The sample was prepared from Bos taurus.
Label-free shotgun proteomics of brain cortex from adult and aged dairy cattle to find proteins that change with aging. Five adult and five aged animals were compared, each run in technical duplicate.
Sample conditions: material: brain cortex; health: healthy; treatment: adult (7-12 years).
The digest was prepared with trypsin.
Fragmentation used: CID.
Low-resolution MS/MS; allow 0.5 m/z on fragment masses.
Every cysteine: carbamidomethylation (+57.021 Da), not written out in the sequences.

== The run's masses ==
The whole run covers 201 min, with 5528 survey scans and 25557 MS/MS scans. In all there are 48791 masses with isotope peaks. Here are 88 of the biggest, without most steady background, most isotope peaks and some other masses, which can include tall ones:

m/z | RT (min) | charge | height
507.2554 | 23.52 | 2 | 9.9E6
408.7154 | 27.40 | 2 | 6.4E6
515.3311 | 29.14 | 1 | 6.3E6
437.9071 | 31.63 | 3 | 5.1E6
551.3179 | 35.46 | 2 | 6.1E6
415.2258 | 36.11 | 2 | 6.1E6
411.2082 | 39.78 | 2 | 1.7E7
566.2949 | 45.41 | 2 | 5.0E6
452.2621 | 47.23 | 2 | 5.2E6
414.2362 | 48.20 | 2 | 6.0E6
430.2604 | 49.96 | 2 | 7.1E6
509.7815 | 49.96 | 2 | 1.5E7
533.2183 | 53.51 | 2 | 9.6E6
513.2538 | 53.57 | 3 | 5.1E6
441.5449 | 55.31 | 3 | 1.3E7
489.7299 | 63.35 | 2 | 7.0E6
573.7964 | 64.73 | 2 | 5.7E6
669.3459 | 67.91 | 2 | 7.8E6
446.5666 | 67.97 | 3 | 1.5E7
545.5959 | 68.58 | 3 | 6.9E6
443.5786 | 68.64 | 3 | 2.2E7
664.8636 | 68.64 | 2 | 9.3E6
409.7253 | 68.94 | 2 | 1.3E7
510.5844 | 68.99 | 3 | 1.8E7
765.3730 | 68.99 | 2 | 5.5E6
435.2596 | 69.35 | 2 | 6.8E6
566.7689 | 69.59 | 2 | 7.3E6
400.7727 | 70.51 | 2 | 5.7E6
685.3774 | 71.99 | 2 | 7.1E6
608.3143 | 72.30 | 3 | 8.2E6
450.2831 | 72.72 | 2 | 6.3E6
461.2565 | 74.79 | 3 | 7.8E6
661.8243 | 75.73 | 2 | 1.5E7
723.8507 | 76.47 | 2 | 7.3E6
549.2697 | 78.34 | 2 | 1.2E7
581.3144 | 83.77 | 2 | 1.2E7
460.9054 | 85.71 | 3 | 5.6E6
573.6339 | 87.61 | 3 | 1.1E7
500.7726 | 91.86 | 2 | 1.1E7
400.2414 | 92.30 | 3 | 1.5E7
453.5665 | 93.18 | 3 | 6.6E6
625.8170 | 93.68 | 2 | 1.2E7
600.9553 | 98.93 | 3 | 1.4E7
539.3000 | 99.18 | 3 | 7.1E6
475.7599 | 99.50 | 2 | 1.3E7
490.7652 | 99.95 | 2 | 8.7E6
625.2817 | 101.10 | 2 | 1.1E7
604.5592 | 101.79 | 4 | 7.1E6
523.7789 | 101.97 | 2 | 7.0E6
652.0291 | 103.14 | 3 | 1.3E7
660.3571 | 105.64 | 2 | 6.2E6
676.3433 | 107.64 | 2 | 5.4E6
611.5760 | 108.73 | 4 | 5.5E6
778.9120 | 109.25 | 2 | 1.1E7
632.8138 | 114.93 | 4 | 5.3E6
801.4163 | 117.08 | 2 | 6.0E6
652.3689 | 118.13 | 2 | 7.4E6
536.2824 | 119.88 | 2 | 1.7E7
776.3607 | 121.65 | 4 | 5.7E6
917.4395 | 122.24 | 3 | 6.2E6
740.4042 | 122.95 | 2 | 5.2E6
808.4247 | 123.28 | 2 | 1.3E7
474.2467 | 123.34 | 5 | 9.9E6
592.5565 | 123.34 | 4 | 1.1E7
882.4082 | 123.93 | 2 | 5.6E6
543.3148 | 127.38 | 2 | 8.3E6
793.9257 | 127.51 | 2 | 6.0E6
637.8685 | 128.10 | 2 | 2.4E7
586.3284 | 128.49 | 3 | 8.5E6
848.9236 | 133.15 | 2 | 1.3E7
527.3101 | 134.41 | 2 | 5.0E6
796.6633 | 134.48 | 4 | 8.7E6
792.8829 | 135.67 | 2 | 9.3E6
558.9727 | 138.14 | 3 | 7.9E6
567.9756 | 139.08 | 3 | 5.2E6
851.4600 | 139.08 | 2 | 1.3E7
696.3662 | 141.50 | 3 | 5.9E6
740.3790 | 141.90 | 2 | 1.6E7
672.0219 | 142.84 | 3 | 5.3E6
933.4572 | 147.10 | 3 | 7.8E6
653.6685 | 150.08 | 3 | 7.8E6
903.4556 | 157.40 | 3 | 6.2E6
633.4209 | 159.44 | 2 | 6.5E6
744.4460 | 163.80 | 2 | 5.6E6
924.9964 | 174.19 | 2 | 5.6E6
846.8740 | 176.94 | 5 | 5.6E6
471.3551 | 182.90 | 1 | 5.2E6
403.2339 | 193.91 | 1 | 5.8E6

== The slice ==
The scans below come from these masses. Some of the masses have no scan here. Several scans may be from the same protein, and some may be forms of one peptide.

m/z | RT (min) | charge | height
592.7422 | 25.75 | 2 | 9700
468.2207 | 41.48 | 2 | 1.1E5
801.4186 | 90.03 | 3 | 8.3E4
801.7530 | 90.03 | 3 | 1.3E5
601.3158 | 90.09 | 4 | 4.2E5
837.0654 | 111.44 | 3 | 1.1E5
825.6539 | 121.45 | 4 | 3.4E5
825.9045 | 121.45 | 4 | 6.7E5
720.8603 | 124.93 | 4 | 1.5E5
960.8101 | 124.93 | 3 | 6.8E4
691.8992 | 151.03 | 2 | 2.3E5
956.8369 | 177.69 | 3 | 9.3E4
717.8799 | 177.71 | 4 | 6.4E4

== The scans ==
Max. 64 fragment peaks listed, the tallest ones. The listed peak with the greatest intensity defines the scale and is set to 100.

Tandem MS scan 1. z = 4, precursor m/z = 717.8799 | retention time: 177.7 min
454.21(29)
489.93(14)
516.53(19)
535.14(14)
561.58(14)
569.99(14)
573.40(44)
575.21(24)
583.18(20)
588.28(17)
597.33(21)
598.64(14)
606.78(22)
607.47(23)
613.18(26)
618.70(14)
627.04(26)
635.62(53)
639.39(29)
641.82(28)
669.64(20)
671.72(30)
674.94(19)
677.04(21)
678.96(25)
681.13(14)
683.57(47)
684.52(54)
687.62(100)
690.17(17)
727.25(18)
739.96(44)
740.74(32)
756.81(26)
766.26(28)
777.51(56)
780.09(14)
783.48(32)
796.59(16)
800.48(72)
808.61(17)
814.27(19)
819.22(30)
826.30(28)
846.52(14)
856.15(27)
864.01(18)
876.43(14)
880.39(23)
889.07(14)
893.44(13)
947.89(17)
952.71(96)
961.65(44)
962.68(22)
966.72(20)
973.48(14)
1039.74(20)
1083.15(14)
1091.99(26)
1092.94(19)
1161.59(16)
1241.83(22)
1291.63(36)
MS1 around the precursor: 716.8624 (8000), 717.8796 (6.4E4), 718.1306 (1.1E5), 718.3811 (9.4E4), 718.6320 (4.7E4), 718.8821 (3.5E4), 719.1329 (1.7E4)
Putative peptide: LGDPAEYAHLVQAIIENSFLNGEVIR - near certain
Protein: 3-hydroxyacyl-CoA dehydrogenase type-2 (HSD17B10, O02691)
Peak assignments: 454.21 [b(5)], 516.53 [y(4)], 573.40 [y(5)], 583.18 [b(6)], 683.57 [b(13)++], 687.62 [y(6)], 739.96 [b(14)++], 796.59 [b(15)++], 800.48 [y(7)], 952.71 [b(18)-H2O++], 961.65 [b(18)++], 1091.99 [b(20)++], 1241.83 [b(23)++], 1291.63 [b(24)++]

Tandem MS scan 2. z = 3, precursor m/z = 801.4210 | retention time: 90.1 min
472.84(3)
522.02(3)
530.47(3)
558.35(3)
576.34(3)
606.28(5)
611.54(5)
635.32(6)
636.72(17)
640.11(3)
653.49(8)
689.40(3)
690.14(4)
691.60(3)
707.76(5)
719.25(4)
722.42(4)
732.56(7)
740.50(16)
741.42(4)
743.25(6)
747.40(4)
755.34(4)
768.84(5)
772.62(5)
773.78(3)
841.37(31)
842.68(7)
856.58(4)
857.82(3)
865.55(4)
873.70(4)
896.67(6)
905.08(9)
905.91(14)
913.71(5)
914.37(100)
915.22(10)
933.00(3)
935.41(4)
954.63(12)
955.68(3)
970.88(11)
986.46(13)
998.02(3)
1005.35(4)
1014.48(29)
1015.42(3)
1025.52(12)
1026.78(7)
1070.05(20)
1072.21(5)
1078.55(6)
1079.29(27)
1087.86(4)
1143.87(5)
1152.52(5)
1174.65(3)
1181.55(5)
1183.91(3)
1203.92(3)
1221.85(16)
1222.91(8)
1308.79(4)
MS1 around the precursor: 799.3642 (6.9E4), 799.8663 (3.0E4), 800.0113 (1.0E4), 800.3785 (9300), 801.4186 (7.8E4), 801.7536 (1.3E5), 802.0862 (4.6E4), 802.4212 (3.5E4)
Putative peptide: VFESLPHENKPVALTSYQTNK - near certain
Protein: Cystatin-B (CSTB, P25417) (or a close relative)
Peak assignments: 576.34 [b(5)], 611.54 [y(11)++], 640.11 [b(11)++], 653.49 [y(5)], 732.56 [y(13)++], 740.50 [y(6)], 741.42 [y(6) M+1], 841.37 [y(7)], 865.55 [y(15)++], 905.08 [y(16)-H2O++], 914.37 [y(16)++], 954.63 [y(8)], 955.68 [y(8) M+1], 970.88 [y(17)++], 1014.48 [y(18)++], 1025.52 [y(9)], 1221.85 [y(11)], 1222.91 [y(11) M+1]

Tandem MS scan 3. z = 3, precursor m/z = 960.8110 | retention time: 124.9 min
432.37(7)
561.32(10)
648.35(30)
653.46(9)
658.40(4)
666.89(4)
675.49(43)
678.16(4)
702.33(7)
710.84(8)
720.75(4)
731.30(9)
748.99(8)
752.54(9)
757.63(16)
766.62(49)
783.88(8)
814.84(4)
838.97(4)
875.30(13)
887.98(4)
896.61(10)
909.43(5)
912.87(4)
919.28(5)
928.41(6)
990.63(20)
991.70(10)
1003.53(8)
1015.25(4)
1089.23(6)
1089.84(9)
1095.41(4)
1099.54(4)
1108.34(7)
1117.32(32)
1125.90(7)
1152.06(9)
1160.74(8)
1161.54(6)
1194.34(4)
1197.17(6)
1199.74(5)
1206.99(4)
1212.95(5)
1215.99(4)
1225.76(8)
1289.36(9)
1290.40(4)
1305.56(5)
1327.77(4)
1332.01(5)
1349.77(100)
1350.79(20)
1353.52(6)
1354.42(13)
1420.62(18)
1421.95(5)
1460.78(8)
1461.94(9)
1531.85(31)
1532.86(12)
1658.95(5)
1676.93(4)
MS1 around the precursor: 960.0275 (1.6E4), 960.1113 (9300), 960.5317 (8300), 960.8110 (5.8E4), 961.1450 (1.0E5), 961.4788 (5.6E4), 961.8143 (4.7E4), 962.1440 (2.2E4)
Putative peptide: ILKDHLFEESTFAPYVDNISEEQR - near certain
Protein: Reticulon (RTN1, E1BP30)
Peak assignments: 432.37 [y(3)], 561.32 [y(4)], 648.35 [y(5)], 675.49 [y(11)++], 710.84 [y(12)++], 731.30 [b(12)++], 757.63 [b(13)-H2O++], 766.62 [b(13)++], 875.30 [y(7)], 896.61 [b(15)++], 990.63 [y(8)], 991.70 [y(8) M+1], 1003.53 [b(17)++], 1089.84 [y(9)], 1117.32 [b(19)++], 1152.06 [b(20)-H2O++ or b(20)-NH3++], 1160.74 [b(20)++], 1197.17 [y(20)-H2O++], 1327.77 [y(22)++], 1349.77 [y(11)], 1350.79 [y(11) M+1], 1420.62 [y(12)], 1460.78 [b(12)], 1461.94 [b(12) M+1], 1531.85 [b(13)], 1532.86 [b(13) M+1]

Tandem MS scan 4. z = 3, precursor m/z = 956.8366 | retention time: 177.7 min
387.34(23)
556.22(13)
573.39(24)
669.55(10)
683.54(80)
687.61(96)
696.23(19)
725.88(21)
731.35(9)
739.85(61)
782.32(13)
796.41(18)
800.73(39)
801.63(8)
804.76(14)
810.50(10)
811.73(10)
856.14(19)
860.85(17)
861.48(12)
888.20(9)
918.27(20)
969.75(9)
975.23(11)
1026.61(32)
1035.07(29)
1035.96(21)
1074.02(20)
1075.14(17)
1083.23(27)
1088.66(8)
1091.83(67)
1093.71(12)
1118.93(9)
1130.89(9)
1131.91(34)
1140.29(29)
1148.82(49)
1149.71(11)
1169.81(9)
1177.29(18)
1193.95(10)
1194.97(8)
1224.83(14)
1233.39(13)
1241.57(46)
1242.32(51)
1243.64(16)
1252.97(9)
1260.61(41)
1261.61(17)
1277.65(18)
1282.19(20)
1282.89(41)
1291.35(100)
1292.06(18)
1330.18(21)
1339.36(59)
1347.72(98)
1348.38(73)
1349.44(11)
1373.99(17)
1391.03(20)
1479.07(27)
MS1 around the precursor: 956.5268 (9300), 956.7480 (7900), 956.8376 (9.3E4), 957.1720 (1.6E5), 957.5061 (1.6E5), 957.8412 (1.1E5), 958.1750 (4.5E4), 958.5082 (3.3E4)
The same neutral mass as scan 1, in a different charge state and at about the same time. Shared peaks include scan 1's b(13)++, b(14)++, b(20)++, b(23)++, b(24)++, y(5), y(6) and y(7).
Putative peptide: LGDPAEYAHLVQAIIENSFLNGEVIR - near certain
Protein: 3-hydroxyacyl-CoA dehydrogenase type-2 (HSD17B10, O02691)
Peak assignments: 387.34 [y(3)], 573.39 [y(5)], 669.55 [y(6)-H2O], 683.54 [b(13)++], 687.61 [y(6)], 696.23 [y(12)++], 739.85 [b(14)++], 800.73 [y(7)], 801.63 [y(7) M+1], 918.27 [b(17)++], 1026.61 [y(18)++], 1091.83 [b(20)++], 1148.82 [y(10)], 1149.71 [y(10) M+1], 1177.29 [b(22)++], 1241.57 [b(23)++], 1277.65 [y(11)], 1291.35 [b(24)++], 1347.72 [b(25)++], 1373.99 [y(12)-NH3], 1391.03 [y(12)], 1479.07 [b(14)]

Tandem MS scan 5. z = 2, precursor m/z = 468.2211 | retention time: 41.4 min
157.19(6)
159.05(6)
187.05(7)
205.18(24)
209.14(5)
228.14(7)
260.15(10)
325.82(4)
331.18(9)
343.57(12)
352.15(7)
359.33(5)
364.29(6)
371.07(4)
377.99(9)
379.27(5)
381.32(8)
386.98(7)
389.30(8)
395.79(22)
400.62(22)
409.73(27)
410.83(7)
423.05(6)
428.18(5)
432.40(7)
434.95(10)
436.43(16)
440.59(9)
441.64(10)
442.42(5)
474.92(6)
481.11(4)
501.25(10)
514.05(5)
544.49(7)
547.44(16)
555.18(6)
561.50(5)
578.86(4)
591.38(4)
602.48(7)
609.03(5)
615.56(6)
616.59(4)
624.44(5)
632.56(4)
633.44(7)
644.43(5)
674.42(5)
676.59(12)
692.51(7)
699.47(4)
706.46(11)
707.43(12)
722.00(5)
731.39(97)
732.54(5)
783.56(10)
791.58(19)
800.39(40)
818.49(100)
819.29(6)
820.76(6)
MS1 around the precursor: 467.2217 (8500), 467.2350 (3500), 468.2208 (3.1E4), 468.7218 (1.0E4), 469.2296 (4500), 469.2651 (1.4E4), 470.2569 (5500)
Putative peptide: SGDEKDVSV - near certain
Protein: Hsp90 co-chaperone Cdc37 (CDC37, Q5EAC6)
Peak assignments: 205.18 [y(2)], 260.15 [b(3)], 389.30 [b(4)], 547.44 [y(5)], 632.56 [b(6)], 676.59 [y(6)], 731.39 [b(7)], 732.54 [b(7) M+1], 791.58 [y(7)], 800.39 [b(8)-H2O], 818.49 [b(8)], 819.29 [b(8) M+1]

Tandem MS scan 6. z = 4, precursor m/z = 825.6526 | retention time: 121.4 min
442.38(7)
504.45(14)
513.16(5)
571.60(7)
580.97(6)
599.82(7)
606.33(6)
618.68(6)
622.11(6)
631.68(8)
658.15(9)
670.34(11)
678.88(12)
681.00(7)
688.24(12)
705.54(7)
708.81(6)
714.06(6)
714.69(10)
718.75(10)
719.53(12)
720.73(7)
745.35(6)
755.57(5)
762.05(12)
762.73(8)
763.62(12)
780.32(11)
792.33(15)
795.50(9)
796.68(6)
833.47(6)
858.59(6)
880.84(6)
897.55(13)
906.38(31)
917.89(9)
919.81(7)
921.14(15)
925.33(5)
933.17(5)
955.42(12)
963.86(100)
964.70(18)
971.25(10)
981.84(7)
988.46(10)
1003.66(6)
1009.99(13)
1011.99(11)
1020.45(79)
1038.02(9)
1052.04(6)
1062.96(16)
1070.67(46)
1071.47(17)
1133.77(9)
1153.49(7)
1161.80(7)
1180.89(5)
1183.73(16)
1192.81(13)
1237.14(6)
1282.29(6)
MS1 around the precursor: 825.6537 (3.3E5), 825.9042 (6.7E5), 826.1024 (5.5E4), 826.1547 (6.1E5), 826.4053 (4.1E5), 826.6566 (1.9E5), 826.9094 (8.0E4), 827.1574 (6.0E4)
Putative peptide: LCDKTTPTGWTLDQCIQTGVDNPGHPFIK - near certain
Protein: Creatine kinase U-type, mitochondrial (CKMT1, Q9TTK8)
Peak assignments: 504.45 [y(4)], 580.97 [b(10)++], 688.24 [b(12)++], 705.54 [y(13)++], 719.53 [b(6)], 720.73 [b(6) M+1], 745.35 [b(13)++], 762.05 [y(14)++], 795.50 [y(7)], 906.38 [y(16)++], 963.86 [y(17)++], 971.25 [y(26)+++], 1009.99 [b(17)++], 1020.45 [y(18)++], 1062.96 [y(28)+++], 1070.67 [y(19)++]

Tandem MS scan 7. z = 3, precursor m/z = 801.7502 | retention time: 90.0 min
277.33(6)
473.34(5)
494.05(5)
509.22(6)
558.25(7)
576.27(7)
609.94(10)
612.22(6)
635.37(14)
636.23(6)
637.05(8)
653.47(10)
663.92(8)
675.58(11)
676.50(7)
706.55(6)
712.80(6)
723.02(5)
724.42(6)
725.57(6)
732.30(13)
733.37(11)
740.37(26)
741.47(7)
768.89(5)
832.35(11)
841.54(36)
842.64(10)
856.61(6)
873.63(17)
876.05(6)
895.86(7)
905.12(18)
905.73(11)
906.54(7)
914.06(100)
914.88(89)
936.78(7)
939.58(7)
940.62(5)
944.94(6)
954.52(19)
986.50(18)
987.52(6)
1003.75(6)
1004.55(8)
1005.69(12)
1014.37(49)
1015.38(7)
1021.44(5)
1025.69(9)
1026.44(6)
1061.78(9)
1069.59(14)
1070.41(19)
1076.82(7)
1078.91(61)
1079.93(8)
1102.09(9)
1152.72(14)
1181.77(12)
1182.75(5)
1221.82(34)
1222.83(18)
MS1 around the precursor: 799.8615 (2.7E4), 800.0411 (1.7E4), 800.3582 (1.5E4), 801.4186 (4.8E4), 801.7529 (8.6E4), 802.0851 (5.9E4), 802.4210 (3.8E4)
Against scan 2, this peptide measures about 0.99 Da heavier. Shared peaks include that scan's y(5), y(6), y(7), y(8), y(9), y(11), y(16)++ and y(18)++.
Putative peptide: VFESLPHEN(+0.98)KPVALTSYQTNK - likely
Protein: Cystatin-B (CSTB, P25417) (or a close relative), if the peptide is right
Peak assignments: 473.34 [y(4)-NH3], 576.27 [b(5)], 635.37 [y(5)-H2O], 636.23 [y(5)-H2O M+1], 653.47 [y(5)], 675.58 [y(12)++], 740.37 [y(6)], 741.47 [y(6) M+1], 841.54 [y(7)], 842.64 [y(7) M+1], 876.05 [b(16)++], 905.73 [y(16)-H2O++], 914.06 [y(16)++], 939.58 [b(8)], 954.52 [y(8)], 1005.69 [y(18)-H2O++], 1014.37 [y(18)++], 1025.69 [y(9)], 1078.91 [y(19)++], 1152.72 [y(20)++], 1221.82 [y(11)], 1222.83 [y(11) M+1]

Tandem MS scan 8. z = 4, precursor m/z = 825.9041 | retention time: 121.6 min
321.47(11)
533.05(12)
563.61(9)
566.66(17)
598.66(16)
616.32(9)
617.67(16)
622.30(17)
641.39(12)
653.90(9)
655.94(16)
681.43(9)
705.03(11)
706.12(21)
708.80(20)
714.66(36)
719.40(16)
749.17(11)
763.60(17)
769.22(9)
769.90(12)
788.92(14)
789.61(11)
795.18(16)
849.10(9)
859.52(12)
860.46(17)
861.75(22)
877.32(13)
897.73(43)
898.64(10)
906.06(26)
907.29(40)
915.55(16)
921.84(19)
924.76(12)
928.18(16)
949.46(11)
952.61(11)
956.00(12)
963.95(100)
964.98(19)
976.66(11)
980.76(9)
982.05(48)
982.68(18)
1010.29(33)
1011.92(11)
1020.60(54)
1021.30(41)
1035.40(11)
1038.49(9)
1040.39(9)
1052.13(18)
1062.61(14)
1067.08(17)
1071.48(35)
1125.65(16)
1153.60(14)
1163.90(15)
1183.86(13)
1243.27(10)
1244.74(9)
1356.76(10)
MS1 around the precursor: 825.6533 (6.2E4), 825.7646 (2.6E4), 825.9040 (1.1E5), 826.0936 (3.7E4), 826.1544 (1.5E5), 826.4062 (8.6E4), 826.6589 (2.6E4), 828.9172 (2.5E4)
Putative peptide: LCDKTTPTGWTLDQCIQ(+0.98)TGVDNPGHPFIK - long shot or LCDKTTPTGWTLDQCIQTGVDN(+0.98)PGHPFIK - long shot or LCDKTTPTGWTLDQ(+0.98)CIQTGVDNPGHPFIK - long shot or LCDKTTPTGWTLDQCIQTGVDNPGHPFIK picked at isotope +1 - long shot
Protein: Creatine kinase U-type, mitochondrial (CKMT1, Q9TTK8)
Peak assignments, taking the likeliest candidate: 321.47 [y(5)++], 641.39 [y(5)], 706.12 [y(13)++], 714.66 [y(19)+++], 719.40 [b(6)], 861.75 [y(23)+++], 963.95 [y(17)++], 1010.29 [b(17)++ or y(27)+++], 1020.60 [y(18)++], 1052.13 [b(18)-H2O++ or b(28)+++], 1071.48 [y(19)++], 1243.27 [y(22)++], 1356.76 [b(12)-H2O]

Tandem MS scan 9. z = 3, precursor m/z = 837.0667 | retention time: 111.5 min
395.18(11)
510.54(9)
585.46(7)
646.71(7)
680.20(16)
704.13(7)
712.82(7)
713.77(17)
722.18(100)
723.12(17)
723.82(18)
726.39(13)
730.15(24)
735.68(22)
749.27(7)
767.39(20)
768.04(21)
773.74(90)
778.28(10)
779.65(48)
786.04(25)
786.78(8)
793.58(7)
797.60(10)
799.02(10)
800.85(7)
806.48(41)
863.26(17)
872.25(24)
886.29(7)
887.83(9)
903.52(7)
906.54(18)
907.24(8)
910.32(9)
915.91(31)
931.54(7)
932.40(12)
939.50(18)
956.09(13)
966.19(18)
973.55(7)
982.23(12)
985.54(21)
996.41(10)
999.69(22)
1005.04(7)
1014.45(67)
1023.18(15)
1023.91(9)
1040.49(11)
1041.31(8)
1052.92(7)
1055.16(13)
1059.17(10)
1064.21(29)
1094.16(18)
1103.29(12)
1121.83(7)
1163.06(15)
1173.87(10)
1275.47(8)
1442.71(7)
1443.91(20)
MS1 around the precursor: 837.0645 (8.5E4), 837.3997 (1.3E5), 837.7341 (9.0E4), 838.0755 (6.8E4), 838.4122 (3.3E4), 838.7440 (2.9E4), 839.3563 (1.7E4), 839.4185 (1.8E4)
Putative peptide: (+42.01)-MMCGGTSATQPATAETQAIADKVK - very likely
Protein: Cystatin-B (CSTB, P25417)
Peak assignments: 680.20 [b(6)], 722.18 [y(14)++], 749.27 [b(7)-H2O], 767.39 [b(7)], 779.65 [y(23)+++], 786.04 [y(15)++], 872.25 [y(17)++], 915.91 [y(18)++], 939.50 [b(9)], 966.19 [y(19)++], 973.55 [y(9)], 1023.18 [y(21)++], 1103.29 [y(22)++], 1173.87 [y(11) or b(23)-NH3++], 1442.71 [y(14)]

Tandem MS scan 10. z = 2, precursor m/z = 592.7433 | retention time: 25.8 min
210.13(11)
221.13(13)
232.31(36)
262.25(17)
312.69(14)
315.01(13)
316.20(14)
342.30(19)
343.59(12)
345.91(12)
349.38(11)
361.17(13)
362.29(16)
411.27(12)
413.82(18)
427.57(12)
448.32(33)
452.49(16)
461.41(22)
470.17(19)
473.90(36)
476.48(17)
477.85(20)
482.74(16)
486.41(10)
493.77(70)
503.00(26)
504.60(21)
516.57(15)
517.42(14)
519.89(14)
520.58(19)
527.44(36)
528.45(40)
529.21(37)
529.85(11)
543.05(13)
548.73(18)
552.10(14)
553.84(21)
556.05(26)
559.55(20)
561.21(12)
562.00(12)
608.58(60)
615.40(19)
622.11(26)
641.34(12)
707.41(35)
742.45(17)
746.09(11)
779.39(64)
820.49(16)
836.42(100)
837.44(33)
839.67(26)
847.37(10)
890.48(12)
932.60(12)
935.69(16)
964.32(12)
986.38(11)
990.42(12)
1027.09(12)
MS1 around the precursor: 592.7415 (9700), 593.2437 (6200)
Putative peptide: YGQGGNCSEGR - near certain
Protein: Secernin-3 (SCRN3, Q17QS0)
Peak assignments: 221.13 [b(2)], 232.31 [y(2)], 349.38 [b(3)], 361.17 [y(3)], 448.32 [y(4)], 482.74 [y(9)++], 779.39 [y(7)], 836.42 [y(8)], 837.44 [y(8) M+1]

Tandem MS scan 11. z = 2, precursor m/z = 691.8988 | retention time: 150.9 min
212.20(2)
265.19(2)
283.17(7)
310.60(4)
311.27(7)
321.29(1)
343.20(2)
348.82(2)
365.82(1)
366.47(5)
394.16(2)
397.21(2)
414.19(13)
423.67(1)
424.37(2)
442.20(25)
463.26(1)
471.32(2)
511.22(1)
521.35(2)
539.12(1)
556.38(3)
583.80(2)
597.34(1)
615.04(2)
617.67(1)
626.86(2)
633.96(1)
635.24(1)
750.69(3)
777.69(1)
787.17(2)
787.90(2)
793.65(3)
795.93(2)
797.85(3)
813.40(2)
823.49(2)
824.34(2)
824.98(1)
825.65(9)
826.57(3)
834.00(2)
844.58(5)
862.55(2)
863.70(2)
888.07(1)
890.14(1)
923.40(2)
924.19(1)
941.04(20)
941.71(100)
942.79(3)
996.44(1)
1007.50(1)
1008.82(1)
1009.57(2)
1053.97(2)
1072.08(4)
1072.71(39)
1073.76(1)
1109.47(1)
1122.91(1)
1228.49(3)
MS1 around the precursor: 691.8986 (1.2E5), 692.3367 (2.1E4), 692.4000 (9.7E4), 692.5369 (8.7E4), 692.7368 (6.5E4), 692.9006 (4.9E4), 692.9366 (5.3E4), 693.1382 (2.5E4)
Putative peptide: GPGVMPPLLFLNK - near certain
Protein: Reticulon (RTN1, E1BP30)
Peak assignments: 283.17 [a(4)], 311.27 [b(4)], 414.19 [a(5)], 442.20 [b(5)], 471.32 [y(8)++], 615.04 [y(11)++], 862.55 [b(9)], 941.71 [y(8)], 942.79 [y(8) M+1], 1072.71 [y(9)], 1073.76 [y(9) M+1]

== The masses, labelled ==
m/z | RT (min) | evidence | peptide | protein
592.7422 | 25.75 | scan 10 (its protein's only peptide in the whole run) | YGQGGNCSEGR | SCRN3 (rests on one peptide)
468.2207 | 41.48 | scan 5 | SGDEKDVSV | CDC37
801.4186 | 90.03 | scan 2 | VFESLPHENKPVALTSYQTNK | CSTB (or a close relative)
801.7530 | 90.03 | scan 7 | VFESLPHEN(+0.98)KPVALTSYQTNK (uncertain) | CSTB (or a close relative), if the peptide is right
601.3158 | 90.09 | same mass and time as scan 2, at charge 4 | VFESLPHENKPVALTSYQTNK | CSTB (or a close relative)
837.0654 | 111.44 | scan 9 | (+42.01)-MMCGGTSATQPATAETQAIADKVK | CSTB
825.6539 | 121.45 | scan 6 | LCDKTTPTGWTLDQCIQTGVDNPGHPFIK | CKMT1
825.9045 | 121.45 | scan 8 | LCDKTTPTGWTLDQCIQ(+0.98)TGVDNPGHPFIK (modification uncertain) | CKMT1
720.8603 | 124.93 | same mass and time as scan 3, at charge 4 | ILKDHLFEESTFAPYVDNISEEQR | RTN1
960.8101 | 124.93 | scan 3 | ILKDHLFEESTFAPYVDNISEEQR | RTN1
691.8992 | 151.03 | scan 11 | GPGVMPPLLFLNK | RTN1
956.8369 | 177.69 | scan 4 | LGDPAEYAHLVQAIIENSFLNGEVIR | HSD17B10
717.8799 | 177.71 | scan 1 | LGDPAEYAHLVQAIIENSFLNGEVIR | HSD17B10

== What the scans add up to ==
- Scans 2 and 9: 2 peptides of Cystatin-B (CSTB, P25417). These scans cover residues 1-24 and 69-89 of its 98 residues. 1 of the peptides could also come from a close relative. Scan 7 may belong here too.
- Scans 3 and 11: 2 peptides of Reticulon (RTN1, E1BP30). These scans cover residues 249-272 and 574-586 of its 776 residues.